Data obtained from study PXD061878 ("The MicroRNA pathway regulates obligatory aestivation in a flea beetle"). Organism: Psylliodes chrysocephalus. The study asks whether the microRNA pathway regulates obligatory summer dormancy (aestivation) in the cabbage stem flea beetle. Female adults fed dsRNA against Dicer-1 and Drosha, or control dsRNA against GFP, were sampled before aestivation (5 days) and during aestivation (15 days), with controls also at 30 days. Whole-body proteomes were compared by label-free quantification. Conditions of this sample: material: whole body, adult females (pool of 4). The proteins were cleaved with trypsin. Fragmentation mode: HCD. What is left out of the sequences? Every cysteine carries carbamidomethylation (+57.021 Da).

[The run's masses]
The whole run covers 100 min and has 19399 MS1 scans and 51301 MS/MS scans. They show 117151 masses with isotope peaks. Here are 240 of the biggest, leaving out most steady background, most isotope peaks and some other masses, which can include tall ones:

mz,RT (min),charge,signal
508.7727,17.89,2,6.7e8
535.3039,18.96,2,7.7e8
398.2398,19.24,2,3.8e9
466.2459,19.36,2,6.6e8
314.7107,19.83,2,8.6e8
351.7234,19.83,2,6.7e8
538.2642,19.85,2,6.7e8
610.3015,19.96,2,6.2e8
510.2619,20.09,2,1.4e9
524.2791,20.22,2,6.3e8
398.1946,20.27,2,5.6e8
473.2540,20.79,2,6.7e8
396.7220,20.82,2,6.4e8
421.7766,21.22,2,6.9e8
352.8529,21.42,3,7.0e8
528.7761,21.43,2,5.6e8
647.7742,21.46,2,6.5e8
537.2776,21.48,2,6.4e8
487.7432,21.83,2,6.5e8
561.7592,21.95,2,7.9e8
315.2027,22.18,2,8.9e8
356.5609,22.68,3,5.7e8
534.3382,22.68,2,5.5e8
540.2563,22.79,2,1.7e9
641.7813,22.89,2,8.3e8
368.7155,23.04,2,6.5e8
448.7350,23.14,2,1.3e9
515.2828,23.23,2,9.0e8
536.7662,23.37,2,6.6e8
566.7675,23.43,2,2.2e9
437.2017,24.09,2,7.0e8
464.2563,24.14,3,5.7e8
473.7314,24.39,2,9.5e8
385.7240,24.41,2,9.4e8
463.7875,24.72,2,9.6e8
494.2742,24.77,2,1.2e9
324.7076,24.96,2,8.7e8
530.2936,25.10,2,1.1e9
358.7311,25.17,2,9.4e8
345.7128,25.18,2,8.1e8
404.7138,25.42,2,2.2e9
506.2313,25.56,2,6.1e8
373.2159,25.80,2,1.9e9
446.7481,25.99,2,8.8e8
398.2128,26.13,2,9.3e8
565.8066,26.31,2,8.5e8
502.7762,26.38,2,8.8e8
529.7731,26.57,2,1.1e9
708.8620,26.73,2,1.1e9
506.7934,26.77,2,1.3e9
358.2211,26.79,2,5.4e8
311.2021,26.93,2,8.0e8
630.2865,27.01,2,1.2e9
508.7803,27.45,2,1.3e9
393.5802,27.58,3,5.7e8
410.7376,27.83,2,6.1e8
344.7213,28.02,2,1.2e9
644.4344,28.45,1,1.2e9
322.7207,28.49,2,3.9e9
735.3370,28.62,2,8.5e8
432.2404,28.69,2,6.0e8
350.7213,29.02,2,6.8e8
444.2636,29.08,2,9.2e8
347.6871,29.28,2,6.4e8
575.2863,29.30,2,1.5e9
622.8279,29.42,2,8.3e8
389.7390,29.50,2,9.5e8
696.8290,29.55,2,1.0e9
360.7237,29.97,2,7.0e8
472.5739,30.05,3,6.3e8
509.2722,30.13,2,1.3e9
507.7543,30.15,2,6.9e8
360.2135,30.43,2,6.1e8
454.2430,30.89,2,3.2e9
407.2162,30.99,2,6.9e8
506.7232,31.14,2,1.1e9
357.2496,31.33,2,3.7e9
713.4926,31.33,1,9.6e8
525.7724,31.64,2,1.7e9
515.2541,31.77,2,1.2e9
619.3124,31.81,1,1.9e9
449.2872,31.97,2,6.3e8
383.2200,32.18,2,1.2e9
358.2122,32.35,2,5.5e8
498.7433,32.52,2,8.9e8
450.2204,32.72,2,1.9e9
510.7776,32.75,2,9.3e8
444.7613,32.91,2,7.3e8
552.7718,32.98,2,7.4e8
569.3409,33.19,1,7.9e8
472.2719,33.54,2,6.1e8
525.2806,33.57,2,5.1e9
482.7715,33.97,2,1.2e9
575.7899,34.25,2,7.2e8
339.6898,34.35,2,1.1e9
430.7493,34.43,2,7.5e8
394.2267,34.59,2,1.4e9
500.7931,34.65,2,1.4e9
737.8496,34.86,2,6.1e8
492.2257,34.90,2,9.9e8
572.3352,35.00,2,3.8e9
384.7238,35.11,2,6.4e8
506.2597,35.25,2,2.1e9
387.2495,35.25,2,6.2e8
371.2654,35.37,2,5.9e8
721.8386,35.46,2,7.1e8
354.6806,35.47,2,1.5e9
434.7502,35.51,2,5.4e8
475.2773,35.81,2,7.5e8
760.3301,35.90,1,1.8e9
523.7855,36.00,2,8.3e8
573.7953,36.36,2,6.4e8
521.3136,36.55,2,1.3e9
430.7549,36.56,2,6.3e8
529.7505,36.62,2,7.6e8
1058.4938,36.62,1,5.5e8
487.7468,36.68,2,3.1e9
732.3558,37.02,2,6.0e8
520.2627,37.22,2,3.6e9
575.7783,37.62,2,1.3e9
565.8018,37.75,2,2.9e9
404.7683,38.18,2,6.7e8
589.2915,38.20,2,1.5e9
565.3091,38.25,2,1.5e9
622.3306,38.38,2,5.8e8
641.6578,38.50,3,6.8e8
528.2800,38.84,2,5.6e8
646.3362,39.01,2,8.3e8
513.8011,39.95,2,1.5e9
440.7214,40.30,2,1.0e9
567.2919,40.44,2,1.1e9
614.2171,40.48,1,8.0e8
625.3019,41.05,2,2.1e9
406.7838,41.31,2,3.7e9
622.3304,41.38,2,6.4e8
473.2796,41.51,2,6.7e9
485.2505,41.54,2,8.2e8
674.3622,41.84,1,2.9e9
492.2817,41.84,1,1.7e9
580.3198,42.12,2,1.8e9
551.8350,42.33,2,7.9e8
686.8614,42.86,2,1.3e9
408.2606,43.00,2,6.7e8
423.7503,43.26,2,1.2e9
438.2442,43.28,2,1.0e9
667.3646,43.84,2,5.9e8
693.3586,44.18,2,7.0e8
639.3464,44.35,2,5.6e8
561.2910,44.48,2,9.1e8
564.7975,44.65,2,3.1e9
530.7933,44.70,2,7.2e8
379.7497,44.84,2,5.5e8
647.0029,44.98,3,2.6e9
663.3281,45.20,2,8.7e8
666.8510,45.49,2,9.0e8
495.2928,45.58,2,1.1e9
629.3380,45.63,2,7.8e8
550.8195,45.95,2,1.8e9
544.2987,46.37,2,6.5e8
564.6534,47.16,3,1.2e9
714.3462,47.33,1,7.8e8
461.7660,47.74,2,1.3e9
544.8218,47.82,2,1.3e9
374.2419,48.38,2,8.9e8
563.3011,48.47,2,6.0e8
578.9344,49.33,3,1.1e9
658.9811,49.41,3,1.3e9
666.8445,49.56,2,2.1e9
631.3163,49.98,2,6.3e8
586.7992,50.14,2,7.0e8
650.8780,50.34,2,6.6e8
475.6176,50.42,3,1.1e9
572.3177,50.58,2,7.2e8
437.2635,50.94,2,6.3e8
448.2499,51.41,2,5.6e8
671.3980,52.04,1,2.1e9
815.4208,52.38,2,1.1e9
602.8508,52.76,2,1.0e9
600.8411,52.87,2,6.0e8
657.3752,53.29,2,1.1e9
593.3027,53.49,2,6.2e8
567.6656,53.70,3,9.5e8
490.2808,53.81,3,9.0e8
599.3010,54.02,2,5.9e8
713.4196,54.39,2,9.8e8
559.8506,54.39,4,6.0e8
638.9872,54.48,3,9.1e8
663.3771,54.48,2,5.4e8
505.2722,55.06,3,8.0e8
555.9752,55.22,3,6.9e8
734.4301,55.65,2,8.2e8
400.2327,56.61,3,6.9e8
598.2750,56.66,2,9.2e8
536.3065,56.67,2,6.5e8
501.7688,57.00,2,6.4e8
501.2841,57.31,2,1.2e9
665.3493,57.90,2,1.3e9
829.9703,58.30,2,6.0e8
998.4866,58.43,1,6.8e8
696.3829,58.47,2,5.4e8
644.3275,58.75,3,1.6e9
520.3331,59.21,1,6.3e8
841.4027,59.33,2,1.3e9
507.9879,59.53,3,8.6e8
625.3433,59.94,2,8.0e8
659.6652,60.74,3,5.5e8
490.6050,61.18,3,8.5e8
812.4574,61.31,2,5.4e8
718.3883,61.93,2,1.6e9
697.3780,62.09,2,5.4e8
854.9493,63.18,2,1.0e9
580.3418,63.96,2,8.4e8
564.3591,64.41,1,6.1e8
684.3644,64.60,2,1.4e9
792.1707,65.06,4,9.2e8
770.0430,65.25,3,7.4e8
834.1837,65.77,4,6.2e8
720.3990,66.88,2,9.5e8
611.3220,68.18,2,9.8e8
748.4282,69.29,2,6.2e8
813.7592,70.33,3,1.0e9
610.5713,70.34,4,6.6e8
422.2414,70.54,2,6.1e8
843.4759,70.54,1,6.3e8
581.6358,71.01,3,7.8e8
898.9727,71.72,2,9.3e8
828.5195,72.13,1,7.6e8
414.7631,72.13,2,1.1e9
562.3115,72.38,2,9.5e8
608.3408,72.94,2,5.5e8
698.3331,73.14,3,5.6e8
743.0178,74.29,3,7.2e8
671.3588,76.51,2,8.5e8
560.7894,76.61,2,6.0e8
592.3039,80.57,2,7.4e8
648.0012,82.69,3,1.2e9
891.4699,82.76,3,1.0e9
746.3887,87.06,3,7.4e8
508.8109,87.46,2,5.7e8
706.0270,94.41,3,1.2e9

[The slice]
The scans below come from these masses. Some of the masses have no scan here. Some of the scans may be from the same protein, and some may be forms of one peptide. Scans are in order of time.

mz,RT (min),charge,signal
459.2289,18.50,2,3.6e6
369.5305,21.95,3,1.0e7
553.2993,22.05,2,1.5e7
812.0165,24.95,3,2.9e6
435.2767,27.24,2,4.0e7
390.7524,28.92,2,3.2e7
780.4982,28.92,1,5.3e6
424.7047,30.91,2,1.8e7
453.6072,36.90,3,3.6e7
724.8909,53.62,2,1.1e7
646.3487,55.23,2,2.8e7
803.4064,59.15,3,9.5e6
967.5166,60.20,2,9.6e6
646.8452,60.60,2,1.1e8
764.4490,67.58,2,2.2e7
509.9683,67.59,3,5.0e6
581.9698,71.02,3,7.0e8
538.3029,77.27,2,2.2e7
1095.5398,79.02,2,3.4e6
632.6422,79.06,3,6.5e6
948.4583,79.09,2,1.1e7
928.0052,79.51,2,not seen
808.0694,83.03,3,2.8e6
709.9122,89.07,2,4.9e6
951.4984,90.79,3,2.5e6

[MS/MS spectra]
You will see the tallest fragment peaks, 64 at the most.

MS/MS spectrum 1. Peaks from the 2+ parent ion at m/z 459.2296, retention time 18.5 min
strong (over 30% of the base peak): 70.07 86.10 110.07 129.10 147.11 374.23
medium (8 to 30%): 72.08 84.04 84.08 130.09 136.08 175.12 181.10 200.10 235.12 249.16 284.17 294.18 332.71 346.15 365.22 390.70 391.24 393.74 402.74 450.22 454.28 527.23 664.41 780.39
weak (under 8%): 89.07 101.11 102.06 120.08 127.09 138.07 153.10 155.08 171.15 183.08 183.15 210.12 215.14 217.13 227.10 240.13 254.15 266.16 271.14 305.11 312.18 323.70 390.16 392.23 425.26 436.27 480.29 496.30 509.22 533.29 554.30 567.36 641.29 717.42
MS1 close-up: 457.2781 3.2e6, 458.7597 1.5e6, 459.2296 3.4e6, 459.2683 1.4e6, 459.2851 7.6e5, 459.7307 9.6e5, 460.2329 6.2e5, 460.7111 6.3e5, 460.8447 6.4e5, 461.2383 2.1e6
Candidate sequences:
* HPEYPFK | very high
Identified fragments:
- 70.07: imm. P
- 84.04: imm. E-H2O
- 84.08: imm. K-NH3
- 101.11: imm. K
- 102.06: imm. E
- 110.07: imm. H
- 120.08: imm. F
- 129.10: y(1)-H2O
- 130.09: y(1)-NH3
- 136.08: imm. Y
- 147.11: y(1)
- 227.10: int. PE
- 235.12: b(2)
- 294.18: y(2)
- 346.15: b(3)-H2O
- 390.70: y(6)++
- 450.22: parent-H2O++
- 509.22: b(4)-H2O
- 527.23: b(4)
- 554.30: y(4)
- 780.39: y(6)

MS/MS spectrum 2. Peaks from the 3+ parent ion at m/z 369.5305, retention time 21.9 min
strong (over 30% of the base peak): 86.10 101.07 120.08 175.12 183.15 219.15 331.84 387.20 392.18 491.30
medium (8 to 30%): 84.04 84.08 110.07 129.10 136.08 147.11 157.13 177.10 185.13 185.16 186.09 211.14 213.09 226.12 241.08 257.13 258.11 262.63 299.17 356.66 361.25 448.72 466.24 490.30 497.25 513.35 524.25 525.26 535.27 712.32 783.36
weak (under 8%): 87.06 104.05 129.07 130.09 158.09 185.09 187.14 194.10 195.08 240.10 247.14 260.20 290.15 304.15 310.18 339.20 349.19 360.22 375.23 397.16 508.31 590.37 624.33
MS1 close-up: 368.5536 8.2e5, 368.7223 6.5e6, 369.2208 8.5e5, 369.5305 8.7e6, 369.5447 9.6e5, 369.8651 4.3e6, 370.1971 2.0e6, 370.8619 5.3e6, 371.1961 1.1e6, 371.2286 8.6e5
Candidate sequences:
* LPIAGMHPDR | very high
Identified fragments:
- 86.10: imm. L/I
- 101.07: int. AG-CO
- 104.05: imm. M
- 110.07: imm. H
- 129.07: int. AG
- 157.13: int. IA-CO
- 158.09: y(1)-NH3
- 175.12: y(1)
- 183.15: a(2)
- 185.09: int. PD-CO
- 185.13: int. IA
- 194.10: y(3)++
- 211.14: b(2)
- 213.09: int. PD
- 262.63: y(4)++
- 331.84: y(9)+++
- 339.20: int. PIAG
- 356.66: y(6)++
- 387.20: y(3)
- 392.18: y(7)++
- 397.16: int. AGMH
- 448.72: y(8)++
- 497.25: y(9)++
- 524.25: y(4)
- 712.32: y(6)
- 783.36: y(7)

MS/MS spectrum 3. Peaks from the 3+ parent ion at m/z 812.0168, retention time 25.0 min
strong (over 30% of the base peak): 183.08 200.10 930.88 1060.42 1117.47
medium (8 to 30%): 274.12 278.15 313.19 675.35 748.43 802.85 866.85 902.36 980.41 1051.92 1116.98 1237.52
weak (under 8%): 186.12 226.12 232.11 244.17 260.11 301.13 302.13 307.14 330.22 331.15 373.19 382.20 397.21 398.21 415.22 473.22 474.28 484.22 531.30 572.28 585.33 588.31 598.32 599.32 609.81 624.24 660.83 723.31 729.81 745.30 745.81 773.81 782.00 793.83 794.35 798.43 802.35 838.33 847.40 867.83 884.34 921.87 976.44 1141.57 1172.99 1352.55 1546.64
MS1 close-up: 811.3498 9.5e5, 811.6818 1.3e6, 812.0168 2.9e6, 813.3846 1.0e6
Candidate sequences:
* AQICVGAGEGHDTCEGDSGGPVMK picked at isotope +2 | very high
Identified fragments:
- 183.08: b(2)-NH3
- 200.10: b(2)
- 232.11: int. CV-CO
- 260.11: int. CV
- 278.15: y(2)
- 313.19: b(3)
- 373.19: int. ICV
- 473.22: b(4)
- 474.28: y(4)
- 531.30: y(5)
- 572.28: b(5)
- 588.31: y(6)
- 675.35: y(7)
- 745.30: y(14)++
- 745.81: y(14)++ M+1
- 773.81: y(15)++
- 838.33: y(16)++
- 847.40: y(9)
- 866.85: y(17)++
- 902.36: y(18)++
- 921.87: y(19)-H2O++
- 930.88: y(19)++
- 976.44: y(10)
- 980.41: y(20)++
- 1051.92: y(21)-NH3++
- 1060.42: y(21)++
- 1116.98: y(22)++
- 1237.52: y(12)
- 1352.55: y(13)
- 1546.64: y(15)

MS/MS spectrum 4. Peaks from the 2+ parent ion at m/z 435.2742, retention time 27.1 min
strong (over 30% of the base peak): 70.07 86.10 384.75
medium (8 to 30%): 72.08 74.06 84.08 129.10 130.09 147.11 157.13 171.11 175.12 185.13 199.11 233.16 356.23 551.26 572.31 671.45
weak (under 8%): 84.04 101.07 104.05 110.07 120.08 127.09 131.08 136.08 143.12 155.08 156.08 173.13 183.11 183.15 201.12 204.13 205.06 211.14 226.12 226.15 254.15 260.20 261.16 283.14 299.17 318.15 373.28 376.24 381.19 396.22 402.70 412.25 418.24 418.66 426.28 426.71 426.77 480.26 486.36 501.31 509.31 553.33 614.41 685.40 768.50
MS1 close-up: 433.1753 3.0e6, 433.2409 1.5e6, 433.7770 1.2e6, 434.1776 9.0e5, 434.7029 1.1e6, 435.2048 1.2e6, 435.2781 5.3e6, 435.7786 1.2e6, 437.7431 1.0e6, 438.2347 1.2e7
Candidate sequences:
* TPGQILLK | high
Identified fragments:
- 70.07: imm. P
- 74.06: a(1)
- 84.04: imm. Q-NH3
- 84.08: imm. K-NH3
- 86.10: imm. L/I
- 101.07: imm. Q
- 127.09: int. PG-CO
- 129.10: y(1)-H2O
- 130.09: y(1)-NH3
- 147.11: y(1)
- 155.08: int. PG
- 171.11: a(2)
- 199.11: b(2)
- 260.20: y(2)
- 283.14: int. PGQ
- 299.17: int. GQI
- 373.28: y(3)
- 376.24: y(7)-NH3++
- 384.75: y(7)++
- 396.22: int. PGQI
- 412.25: int. GQIL
- 486.36: y(4)
- 509.31: int. PGQIL
- 671.45: y(6)
- 768.50: y(7)

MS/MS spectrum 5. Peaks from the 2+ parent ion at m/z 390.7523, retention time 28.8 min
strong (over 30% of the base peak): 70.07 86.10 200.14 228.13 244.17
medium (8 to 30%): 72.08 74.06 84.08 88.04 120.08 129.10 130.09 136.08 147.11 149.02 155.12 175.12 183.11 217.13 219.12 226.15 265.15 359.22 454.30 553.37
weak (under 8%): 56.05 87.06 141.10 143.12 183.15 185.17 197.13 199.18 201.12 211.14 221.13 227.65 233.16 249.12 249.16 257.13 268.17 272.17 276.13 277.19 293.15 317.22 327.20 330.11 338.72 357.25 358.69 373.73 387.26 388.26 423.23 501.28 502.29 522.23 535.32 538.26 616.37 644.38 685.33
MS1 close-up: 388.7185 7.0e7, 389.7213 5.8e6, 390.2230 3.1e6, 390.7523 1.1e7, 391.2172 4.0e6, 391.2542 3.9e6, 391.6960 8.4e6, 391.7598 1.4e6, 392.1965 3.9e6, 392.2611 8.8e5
Candidate sequences:
* NIVPIPK | high
Identified fragments:
- 70.07: imm. P
- 72.08: imm. V
- 84.08: imm. K-NH3
- 86.10: imm. L/I
- 87.06: a(1)
- 129.10: y(1)-H2O
- 130.09: y(1)-NH3
- 147.11: y(1)
- 183.15: int. PI-CO
- 197.13: int. VP
- 200.14: a(2)
- 211.14: int. PI
- 226.15: y(2)-H2O
- 227.65: y(4)++
- 228.13: b(2)
- 244.17: y(2)
- 277.19: y(5)++
- 327.20: b(3)
- 357.25: y(3)
- 454.30: y(4)
- 553.37: y(5)

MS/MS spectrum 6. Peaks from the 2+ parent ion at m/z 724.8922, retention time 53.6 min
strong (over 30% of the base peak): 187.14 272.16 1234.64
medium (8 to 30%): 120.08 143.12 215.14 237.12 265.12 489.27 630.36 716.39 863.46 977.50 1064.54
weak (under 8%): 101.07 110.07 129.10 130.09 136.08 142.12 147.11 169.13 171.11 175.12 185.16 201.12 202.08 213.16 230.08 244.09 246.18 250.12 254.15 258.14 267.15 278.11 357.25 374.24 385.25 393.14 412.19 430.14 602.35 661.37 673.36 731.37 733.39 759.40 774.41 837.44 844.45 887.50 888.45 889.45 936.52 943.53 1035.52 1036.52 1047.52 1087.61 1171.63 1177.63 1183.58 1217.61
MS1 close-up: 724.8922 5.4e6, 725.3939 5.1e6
Candidate sequences:
* TIGLSNFNIDQVK | very high
Identified fragments:
- 101.07: imm. Q
- 120.08: imm. F
- 129.10: y(1)-H2O
- 130.09: y(1)-NH3
- 143.12: int. IG-CO
- 147.11: y(1)
- 171.11: int. IG
- 187.14: a(2)
- 201.12: int. LS
- 202.08: int. SN
- 215.14: b(2)
- 244.09: int. DQ
- 246.18: y(2)
- 254.15: b(3)-H2O
- 258.14: int. GLS
- 272.16: b(3)
- 357.25: a(4)
- 374.24: y(3)
- 385.25: b(4)
- 489.27: y(4)
- 602.35: y(5)
- 716.39: y(6)
- 733.39: b(7)
- 863.46: y(7)
- 977.50: y(8)
- 1064.54: y(9)
- 1177.63: y(10)
- 1217.61: y(11)-NH3
- 1234.64: y(11)
Another precursor seems to contribute: DNMSILTAENIAR (2+, m/z 724.36): y(1) 175.12, b(2) 230.08, y(6) 673.36, y(7) 774.41, y(8) 887.50, y(10) 1087.61

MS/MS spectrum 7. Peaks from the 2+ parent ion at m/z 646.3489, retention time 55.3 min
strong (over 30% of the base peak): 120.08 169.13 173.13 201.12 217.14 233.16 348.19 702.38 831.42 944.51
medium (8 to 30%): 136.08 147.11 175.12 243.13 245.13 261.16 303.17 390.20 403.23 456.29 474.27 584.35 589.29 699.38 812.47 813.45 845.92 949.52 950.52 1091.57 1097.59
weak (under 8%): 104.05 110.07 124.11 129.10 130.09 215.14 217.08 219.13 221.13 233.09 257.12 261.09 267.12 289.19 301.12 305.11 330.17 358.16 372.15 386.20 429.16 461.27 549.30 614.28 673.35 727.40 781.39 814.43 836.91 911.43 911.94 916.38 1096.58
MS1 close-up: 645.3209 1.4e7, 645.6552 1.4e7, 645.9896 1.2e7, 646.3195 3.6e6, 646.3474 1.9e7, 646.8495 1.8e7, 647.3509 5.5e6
Candidate sequences:
* SLFLELDANAAK | very high
Identified fragments:
- 120.08: imm. F
- 129.10: y(1)-H2O
- 130.09: y(1)-NH3
- 147.11: y(1)
- 173.13: a(2)
- 201.12: b(2)
- 215.14: int. LE-CO
- 233.16: int. LF-CO
- 243.13: int. LE
- 257.12: int. ANA
- 261.16: int. LF
- 289.19: y(3)
- 301.12: int. DAN
- 348.19: b(3)
- 358.16: int. ELD
- 372.15: int. DANA
- 386.20: y(4)-NH3
- 390.20: int. FLE
- 403.23: y(4)
- 461.27: b(4)
- 474.27: y(5)
- 589.29: y(6)
- 702.38: y(7)
- 831.42: y(8)
- 944.51: y(9)
- 1091.57: y(10)
Another precursor seems to contribute: IMESETFFHLDQPAIR (3+, m/z 645.32): y(1) 175.12, b(2) 245.13, y(4) 456.29, y(5) 584.35, y(6) 699.38, y(7) 812.47, y(8) 949.52, y(9) 1096.58

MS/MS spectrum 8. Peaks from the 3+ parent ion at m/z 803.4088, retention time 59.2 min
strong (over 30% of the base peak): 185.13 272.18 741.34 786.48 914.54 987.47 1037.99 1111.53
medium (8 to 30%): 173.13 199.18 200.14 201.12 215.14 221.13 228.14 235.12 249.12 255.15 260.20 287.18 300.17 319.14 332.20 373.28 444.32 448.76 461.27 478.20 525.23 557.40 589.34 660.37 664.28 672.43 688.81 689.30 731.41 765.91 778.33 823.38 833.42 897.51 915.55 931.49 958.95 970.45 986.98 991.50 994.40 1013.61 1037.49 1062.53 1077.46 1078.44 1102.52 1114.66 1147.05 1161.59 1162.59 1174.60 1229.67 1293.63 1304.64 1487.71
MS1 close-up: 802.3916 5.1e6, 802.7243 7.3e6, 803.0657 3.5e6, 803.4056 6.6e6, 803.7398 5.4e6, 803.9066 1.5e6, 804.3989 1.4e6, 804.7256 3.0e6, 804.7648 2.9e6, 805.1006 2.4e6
Candidate sequences:
* WIPHENWNTDTVQNDIALIK picked at isotope +1 | high
Identified fragments:
- 260.20: y(2)
- 272.18: a(2)
- 300.17: b(2)
- 373.28: y(3)
- 444.32: y(4)
- 448.76: y(8)-H2O++
- 478.20: int. PHEN
- 557.40: y(5)
- 672.43: y(6)
- 688.81: b(11)-H2O++
- 689.30: b(11)-NH3++
- 778.33: int. PHENWN
- 786.48: y(7)
- 897.51: y(8)-NH3
- 914.54: y(8)
- 1013.61: y(9)
- 1114.66: y(10)
- 1229.67: y(11)

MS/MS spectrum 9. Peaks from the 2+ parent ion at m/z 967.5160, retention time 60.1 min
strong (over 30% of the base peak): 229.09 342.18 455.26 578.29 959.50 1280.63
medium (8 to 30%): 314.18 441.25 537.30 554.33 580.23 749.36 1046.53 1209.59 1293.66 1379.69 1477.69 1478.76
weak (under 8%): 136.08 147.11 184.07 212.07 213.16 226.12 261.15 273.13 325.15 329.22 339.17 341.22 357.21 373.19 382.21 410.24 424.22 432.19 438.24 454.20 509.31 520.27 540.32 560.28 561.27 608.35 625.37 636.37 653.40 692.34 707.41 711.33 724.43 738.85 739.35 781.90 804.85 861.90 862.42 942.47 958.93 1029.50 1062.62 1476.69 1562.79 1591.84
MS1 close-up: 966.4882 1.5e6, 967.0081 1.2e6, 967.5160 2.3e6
Candidate sequences:
* NNLIVVAYSPLGNPGYNK picked at isotope +1 | very high
Identified fragments:
- 136.08: imm. Y
- 147.11: y(1)
- 212.07: b(2)-NH3
- 213.16: int. IV
- 229.09: b(2)
- 261.15: y(2)
- 314.18: a(3)
- 325.15: b(3)-NH3
- 341.22: int. NLI
- 342.18: b(3)
- 382.21: int. PLGN
- 424.22: y(3)
- 432.19: int. NPGY
- 438.24: b(4)-NH3
- 455.26: b(4)
- 537.30: b(5)-NH3
- 554.33: b(5)
- 561.27: y(5)-NH3
- 578.29: y(5)
- 636.37: b(6)-NH3
- 653.40: b(6)
- 692.34: y(6)
- 707.41: b(7)-NH3
- 749.36: y(7)
- 942.47: y(9)-NH3
- 959.50: y(9)
- 1029.50: y(10)-NH3
- 1046.53: y(10)
- 1209.59: y(11)
- 1280.63: y(12)
- 1379.69: y(13)
- 1478.76: y(14)
- 1591.84: y(15)

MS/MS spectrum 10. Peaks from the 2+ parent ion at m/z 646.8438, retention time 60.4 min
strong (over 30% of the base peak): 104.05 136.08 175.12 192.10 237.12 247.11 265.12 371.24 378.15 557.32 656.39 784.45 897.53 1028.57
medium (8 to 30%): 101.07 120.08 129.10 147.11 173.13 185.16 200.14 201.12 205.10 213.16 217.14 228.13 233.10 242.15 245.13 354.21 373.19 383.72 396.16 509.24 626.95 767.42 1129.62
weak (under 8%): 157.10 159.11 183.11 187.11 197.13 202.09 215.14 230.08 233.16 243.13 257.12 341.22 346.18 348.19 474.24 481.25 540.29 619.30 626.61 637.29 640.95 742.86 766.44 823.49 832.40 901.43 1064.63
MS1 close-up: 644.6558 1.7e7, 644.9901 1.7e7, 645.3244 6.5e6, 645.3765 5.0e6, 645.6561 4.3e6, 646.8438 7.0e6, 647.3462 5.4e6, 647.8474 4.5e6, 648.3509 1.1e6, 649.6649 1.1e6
Candidate sequences: none found

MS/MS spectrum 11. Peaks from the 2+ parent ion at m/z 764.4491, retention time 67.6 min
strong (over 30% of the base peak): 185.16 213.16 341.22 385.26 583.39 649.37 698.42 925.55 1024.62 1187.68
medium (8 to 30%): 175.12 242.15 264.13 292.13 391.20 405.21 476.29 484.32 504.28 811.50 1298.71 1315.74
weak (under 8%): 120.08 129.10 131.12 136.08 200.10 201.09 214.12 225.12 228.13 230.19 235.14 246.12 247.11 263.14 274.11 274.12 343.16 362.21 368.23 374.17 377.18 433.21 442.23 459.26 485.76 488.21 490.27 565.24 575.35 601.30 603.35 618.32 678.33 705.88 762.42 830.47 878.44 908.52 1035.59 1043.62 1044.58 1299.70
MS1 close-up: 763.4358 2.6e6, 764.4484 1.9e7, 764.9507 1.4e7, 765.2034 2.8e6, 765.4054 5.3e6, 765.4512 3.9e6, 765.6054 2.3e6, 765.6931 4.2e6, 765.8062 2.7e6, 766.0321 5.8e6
Candidate sequences:
* VLQYVNLDVVPLR | very high
Identified fragments:
- 136.08: imm. Y
- 175.12: y(1)
- 185.16: a(2)
- 213.16: b(2)
- 214.12: int. VN
- 228.13: int. NL
- 235.14: int. YV-CO
- 242.15: int. LQ
- 263.14: int. YV
- 264.13: int. QY-CO
- 292.13: int. QY
- 341.22: b(3)
- 343.16: int. NLD
- 368.23: y(3)-NH3
- 377.18: int. YVN
- 385.26: y(3)
- 391.20: int. QYV
- 405.21: int. LQY
- 442.23: int. VNLD
- 476.29: a(4)
- 484.32: y(4)
- 504.28: b(4)
- 575.35: a(5)
- 583.39: y(5)
- 603.35: b(5)
- 649.37: y(11)-H2O++
- 698.42: y(6)
- 811.50: y(7)
- 908.52: y(8)-NH3
- 925.55: y(8)
- 1024.62: y(9)
- 1044.58: b(9)
- 1187.68: y(10)
- 1298.71: y(11)-NH3
- 1315.74: y(11)

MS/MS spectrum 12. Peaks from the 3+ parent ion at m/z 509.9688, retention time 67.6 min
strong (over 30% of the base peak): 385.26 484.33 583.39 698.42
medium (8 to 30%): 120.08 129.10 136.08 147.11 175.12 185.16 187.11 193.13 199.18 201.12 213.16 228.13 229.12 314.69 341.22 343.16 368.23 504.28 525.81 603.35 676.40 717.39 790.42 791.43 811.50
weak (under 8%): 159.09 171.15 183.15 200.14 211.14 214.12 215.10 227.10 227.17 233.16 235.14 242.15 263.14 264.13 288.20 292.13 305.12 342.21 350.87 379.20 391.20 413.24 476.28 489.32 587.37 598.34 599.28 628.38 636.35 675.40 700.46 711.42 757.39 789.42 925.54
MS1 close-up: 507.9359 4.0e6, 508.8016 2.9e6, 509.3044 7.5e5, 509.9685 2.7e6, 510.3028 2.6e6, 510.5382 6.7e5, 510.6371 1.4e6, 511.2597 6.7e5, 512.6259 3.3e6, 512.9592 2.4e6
The same neutral mass as scan 11, at another charge and at about the same time. The peaks in common include that scan's b(5), y(1), y(3), y(4), y(5), y(6), y(7) and y(8).
Candidate sequences:
* VLQYVNLDVVPLR | very high
Identified fragments:
- 136.08: imm. Y
- 175.12: y(1)
- 183.15: int. PL-CO
- 185.16: a(2)
- 187.11: int. DV-CO
- 193.13: y(3)++
- 200.14: int. NL-CO
- 201.12: int. LD-CO
- 211.14: int. PL
- 213.16: b(2)
- 214.12: int. VN
- 215.10: int. DV
- 228.13: int. NL
- 229.12: int. LD
- 235.14: int. YV-CO
- 242.15: int. LQ
- 263.14: int. YV
- 264.13: int. QY-CO
- 288.20: y(2)
- 292.13: int. QY
- 341.22: b(3)
- 343.16: int. NLD
- 368.23: y(3)-NH3
- 385.26: y(3)
- 391.20: int. QYV
- 476.28: a(4)
- 484.33: y(4)
- 504.28: b(4)
- 583.39: y(5)
- 603.35: b(5)
- 698.42: y(6)
- 717.39: b(6)
- 811.50: y(7)
- 925.54: y(8)

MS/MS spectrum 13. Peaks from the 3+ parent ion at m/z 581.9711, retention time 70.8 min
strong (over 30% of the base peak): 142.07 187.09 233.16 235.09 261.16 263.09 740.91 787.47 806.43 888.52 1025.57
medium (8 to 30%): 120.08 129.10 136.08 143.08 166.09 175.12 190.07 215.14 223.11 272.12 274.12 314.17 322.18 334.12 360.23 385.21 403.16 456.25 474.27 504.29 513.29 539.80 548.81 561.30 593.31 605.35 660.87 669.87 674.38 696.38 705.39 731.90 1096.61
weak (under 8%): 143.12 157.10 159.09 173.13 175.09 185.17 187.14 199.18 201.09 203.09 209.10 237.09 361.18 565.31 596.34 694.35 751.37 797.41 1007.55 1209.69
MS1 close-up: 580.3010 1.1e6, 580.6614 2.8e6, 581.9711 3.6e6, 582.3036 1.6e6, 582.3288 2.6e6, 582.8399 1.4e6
Candidate sequences: no confident match
Several fragments fit a peptide of similar m/z: MMAAELAHTLLSLGER (3+, m/z 581.64): y(1) 175.12, b(2) 263.09, b(3) 334.12, y(3) 361.18, y(4) 474.27, y(5) 561.30, y(6) 674.38, y(7) 787.47, y(8) 888.52, y(9) 1025.57, y(10) 1096.61

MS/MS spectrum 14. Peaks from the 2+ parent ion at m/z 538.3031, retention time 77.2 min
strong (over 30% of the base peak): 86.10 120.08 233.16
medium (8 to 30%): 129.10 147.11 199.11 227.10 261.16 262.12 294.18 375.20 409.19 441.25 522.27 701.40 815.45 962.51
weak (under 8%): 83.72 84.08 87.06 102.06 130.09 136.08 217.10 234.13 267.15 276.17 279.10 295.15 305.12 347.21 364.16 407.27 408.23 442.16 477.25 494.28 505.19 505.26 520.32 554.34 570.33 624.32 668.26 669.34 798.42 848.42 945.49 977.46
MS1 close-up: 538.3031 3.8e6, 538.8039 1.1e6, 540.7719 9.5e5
Candidate sequences:
* IFNFLFFK | very high
Identified fragments:
- 84.08: imm. K-NH3
- 86.10: imm. L/I
- 87.06: imm. N
- 120.08: imm. F
- 129.10: y(1)-H2O
- 130.09: y(1)-NH3
- 147.11: y(1)
- 233.16: a(2)
- 234.13: int. FN-CO
- 261.16: b(2)
- 262.12: int. FN
- 267.15: int. FF-CO
- 276.17: y(2)-H2O
- 294.18: y(2)
- 295.15: int. FF
- 347.21: a(3)
- 375.20: b(3)
- 408.23: y(6)++
- 409.19: int. FNF
- 441.25: y(3)
- 494.28: a(4)
- 522.27: b(4)
- 554.34: y(4)
- 701.40: y(5)
- 798.42: y(6)-NH3
- 815.45: y(6)
- 945.49: y(7)-NH3
- 962.51: y(7)

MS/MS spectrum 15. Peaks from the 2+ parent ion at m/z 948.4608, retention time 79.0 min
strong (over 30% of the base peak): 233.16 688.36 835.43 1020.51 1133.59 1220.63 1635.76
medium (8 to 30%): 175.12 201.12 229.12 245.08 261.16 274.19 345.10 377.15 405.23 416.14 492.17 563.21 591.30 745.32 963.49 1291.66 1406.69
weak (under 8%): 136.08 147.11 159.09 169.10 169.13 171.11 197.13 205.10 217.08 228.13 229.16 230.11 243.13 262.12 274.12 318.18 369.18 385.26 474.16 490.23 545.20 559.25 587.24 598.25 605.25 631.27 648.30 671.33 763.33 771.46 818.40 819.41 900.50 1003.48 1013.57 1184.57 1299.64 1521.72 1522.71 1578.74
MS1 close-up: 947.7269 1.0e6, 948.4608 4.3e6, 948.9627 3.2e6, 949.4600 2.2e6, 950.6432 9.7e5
Candidate sequences:
* IFGGDDASLGQFPWMVR | very high
Identified fragments:
- 159.09: imm. W
- 171.11: int. LG
- 175.12: y(1)
- 201.12: int. SL
- 205.10: int. FG
- 233.16: a(2)
- 261.16: b(2)
- 262.12: int. FGG
- 274.19: y(2)
- 318.18: b(3)
- 345.10: int. GGDD
- 377.15: int. FGGD
- 405.23: y(3)
- 490.23: b(5)
- 587.24: b(6)-H2O
- 591.30: y(4)
- 605.25: b(6)
- 671.33: y(5)-NH3
- 688.36: y(5)
- 745.32: b(8)-H2O
- 763.33: b(8)
- 835.43: y(6)
- 963.49: y(7)
- 1003.48: y(8)-NH3
- 1020.51: y(8)
- 1133.59: y(9)
- 1220.63: y(10)
- 1291.66: y(11)
- 1406.69: y(12)
- 1521.72: y(13)
- 1578.74: y(14)
- 1635.76: y(15)

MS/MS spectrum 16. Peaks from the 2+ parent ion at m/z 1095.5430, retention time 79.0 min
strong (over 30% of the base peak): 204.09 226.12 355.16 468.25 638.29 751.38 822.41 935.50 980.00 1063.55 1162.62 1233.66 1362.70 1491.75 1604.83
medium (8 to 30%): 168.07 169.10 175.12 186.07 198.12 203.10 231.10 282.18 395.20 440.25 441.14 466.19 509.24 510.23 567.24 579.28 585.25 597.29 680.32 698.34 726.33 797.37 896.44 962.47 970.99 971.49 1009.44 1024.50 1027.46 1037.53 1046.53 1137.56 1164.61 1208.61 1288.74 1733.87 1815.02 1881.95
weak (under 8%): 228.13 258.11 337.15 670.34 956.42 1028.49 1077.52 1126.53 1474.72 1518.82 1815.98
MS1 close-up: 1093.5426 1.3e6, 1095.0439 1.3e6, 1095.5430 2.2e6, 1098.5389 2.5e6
Candidate sequences:
* TEPQEIEEAVQLALENGYR picked at isotope +1 | very high
Identified fragments:
- 175.12: y(1)
- 198.12: int. PQ-CO
- 203.10: a(2)
- 226.12: int. PQ
- 228.13: int. VQ
- 231.10: b(2)
- 258.11: int. QE
- 337.15: int. EPQ-H2O
- 355.16: int. EPQ
- 395.20: y(3)
- 468.25: int. PQEI
- 509.24: y(4)
- 567.24: b(5)-H2O
- 585.25: b(5)
- 597.29: int. PQEIE
- 638.29: y(5)
- 670.34: a(6)
- 680.32: b(6)-H2O
- 698.34: b(6)
- 726.33: int. PQEIEE
- 751.38: y(6)
- 822.41: y(7)
- 935.50: y(8)
- 956.42: b(8)
- 970.99: y(17)-H2O++
- 971.49: y(17)-NH3++
- 980.00: y(17)++
- 1009.44: b(9)-H2O
- 1027.46: b(9)
- 1046.53: y(9)-NH3
- 1063.55: y(9)
- 1126.53: b(10)
- 1162.62: y(10)
- 1233.66: y(11)
- 1362.70: y(12)
- 1474.72: y(13)-NH3
- 1491.75: y(13)
- 1604.83: y(14)
- 1733.87: y(15)

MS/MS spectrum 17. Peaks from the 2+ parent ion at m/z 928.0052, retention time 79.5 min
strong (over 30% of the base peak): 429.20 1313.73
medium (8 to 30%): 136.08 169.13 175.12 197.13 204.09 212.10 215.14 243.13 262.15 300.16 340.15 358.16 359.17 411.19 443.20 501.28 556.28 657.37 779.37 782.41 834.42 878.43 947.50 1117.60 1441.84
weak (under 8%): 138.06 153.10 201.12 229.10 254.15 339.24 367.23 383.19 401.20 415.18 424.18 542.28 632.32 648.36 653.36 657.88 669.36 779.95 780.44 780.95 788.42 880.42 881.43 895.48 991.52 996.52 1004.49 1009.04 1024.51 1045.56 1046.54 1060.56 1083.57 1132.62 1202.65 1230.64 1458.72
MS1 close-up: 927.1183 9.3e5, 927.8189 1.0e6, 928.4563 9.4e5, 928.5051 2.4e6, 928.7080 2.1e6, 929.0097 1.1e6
Candidate sequences:
* EIDALPVGIIGECISLR | very high
Identified fragments:
- 169.13: int. PV-CO
- 175.12: y(1)
- 197.13: int. PV
- 201.12: int. IS
- 215.14: a(2)
- 243.13: b(2)
- 254.15: int. PVG
- 300.16: int. IDA
- 340.15: b(3)-H2O
- 358.16: b(3)
- 367.23: int. LPVG
- 401.20: a(4)
- 411.19: b(4)-H2O
- 429.20: b(4)
- 542.28: b(5)
- 657.37: y(12)++
- 834.42: y(7)
- 947.50: y(8)
- 1117.60: y(10)
- 1313.73: y(12)

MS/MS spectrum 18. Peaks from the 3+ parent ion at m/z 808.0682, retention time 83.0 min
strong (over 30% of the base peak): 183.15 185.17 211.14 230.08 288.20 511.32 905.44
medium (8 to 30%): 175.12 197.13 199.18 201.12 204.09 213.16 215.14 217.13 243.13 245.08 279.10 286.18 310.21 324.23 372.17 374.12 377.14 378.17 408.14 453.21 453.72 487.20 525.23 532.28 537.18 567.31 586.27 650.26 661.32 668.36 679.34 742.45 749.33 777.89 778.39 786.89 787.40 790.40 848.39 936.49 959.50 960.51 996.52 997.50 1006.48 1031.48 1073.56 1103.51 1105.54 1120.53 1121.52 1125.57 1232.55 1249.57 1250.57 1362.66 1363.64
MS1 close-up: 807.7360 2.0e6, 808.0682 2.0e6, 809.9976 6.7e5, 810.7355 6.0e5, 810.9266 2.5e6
Candidate sequences:
* YDEELVVPIIENTPFEEDLR picked at isotope +2 | very high
Identified fragments:
- 175.12: y(1)
- 279.10: b(2)
- 288.20: y(2)
- 310.21: int. VPI
- 324.23: int. PII
- 372.17: int. EEL
- 374.12: int. DEE
- 408.14: b(3)
- 487.20: int. DEEL
- 532.28: y(4)
- 537.18: b(4)
- 650.26: b(5)
- 661.32: y(5)
- 668.36: int. PIIENT
- 749.33: b(6)
- 777.89: y(13)-H2O++
- 778.39: y(13)-NH3++
- 786.89: y(13)++
- 787.40: y(13)++ M+1
- 848.39: b(7)
- 905.44: y(7)
- 1006.48: y(8)
- 1103.51: y(9)-NH3
- 1120.53: y(9)
- 1232.55: y(10)-NH3
- 1249.57: y(10)
- 1250.57: y(10) M+1
- 1362.66: y(11)

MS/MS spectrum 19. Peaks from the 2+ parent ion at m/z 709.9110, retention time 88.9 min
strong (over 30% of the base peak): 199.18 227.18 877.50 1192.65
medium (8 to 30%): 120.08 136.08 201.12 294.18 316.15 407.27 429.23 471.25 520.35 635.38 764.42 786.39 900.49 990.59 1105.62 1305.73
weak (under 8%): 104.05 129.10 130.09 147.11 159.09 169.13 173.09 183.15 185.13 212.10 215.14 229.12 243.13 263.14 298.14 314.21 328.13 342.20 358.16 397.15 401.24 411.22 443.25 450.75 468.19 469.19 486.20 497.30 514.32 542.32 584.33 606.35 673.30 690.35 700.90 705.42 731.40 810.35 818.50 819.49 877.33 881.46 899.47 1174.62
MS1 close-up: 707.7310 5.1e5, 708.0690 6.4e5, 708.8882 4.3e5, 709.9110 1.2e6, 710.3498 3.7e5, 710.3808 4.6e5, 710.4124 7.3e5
Candidate sequences: no confident match

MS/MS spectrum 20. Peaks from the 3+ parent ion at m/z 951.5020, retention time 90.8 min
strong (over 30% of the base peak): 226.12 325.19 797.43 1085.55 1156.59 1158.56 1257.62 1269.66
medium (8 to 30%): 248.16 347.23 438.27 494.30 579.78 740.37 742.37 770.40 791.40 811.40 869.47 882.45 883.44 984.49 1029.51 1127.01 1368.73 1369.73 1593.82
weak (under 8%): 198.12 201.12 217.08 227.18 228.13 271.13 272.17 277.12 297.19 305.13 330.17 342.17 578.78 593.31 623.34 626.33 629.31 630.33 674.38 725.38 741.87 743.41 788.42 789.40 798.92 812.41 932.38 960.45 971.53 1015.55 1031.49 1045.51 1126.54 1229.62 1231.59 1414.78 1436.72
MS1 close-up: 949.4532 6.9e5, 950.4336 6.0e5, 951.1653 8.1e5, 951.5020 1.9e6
Candidate sequences: no reliable match

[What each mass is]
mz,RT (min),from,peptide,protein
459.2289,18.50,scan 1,HPEYPFK,NADP-dependent oxidoreductase domain-containing protein (A0A9P0D1Q9)
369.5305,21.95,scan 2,LPIAGMHPDR,NADP-dependent oxidoreductase domain-containing protein (A0A9P0G968)
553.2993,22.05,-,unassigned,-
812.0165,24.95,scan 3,AQICVGAGEGHDTCEGDSGGPVMK picked at isotope +2,Peptidase S1 domain-containing protein (A0A9P0G6S8)
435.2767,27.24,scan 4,TPGQILLK,NADP-dependent oxidoreductase domain-containing protein (A0A9P0D1Q9)
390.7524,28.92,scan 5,NIVPIPK,NADP-dependent oxidoreductase domain-containing protein (A0A9P0G968)
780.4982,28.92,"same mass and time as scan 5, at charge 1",NIVPIPK,NADP-dependent oxidoreductase domain-containing protein (A0A9P0G968)
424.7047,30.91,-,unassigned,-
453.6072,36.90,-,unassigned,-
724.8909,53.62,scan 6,TIGLSNFNIDQVK,NADP-dependent oxidoreductase domain-containing protein (A0A9P0D1Q9)
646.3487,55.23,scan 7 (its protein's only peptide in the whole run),SLFLELDANAAK,LIM zinc-binding domain-containing protein (A0A9P0D013) (rests on one peptide)
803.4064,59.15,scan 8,WIPHENWNTDTVQNDIALIK picked at isotope +1,Peptidase S1 domain-containing protein (A0A9P0G6S8)
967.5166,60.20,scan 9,NNLIVVAYSPLGNPGYNK picked at isotope +1,NADP-dependent oxidoreductase domain-containing protein (A0A9P0G968)
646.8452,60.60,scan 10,unassigned,-
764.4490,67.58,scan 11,VLQYVNLDVVPLR,Peptidase S1 domain-containing protein (A0A9P0G6S8)
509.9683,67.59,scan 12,VLQYVNLDVVPLR,Peptidase S1 domain-containing protein (A0A9P0G6S8)
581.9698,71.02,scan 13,unassigned,-
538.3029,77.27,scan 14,IFNFLFFK,NADP-dependent oxidoreductase domain-containing protein (A0A9P0D1Q9)
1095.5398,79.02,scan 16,TEPQEIEEAVQLALENGYR picked at isotope +1,NADP-dependent oxidoreductase domain-containing protein (A0A9P0D1Q9)
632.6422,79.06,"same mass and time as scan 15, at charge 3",IFGGDDASLGQFPWMVR,Peptidase S1 domain-containing protein (A0A9P0G6S8)
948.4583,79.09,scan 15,IFGGDDASLGQFPWMVR,Peptidase S1 domain-containing protein (A0A9P0G6S8)
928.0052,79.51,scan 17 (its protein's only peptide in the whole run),EIDALPVGIIGECISLR,Tektin (A0A9P0GJL6) (rests on one peptide)
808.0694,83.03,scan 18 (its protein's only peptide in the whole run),YDEELVVPIIENTPFEEDLR picked at isotope +2,Probable methylthioribulose-1-phosphate dehydratase (A0A9P0CI87) (rests on one peptide)
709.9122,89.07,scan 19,unassigned,-
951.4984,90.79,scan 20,unassigned,-

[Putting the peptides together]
- Scans 1, 4, 6, 14 and 16: 5 peptides of NADP-dependent oxidoreductase domain-containing protein (PSYICH_LOCUS10768, A0A9P0D1Q9). These scans cover residues 22-40, 158-170, 252-259, 308-315 and 320-326 of its 326 residues.
- Scans 2, 5 and 9: 3 peptides of NADP-dependent oxidoreductase domain-containing protein (PSYICH_LOCUS2751, A0A9P0G968). These scans cover residues 82-91, 202-219 and 263-269 of its 325 residues.
- Scans 3, 8, 11, 12 and 15: 4 peptides of Peptidase S1 domain-containing protein (PSYICH_LOCUS5028, A0A9P0G6S8). These scans cover residues 3-19, 88-107, 158-170 and 184-207 of its 253 residues.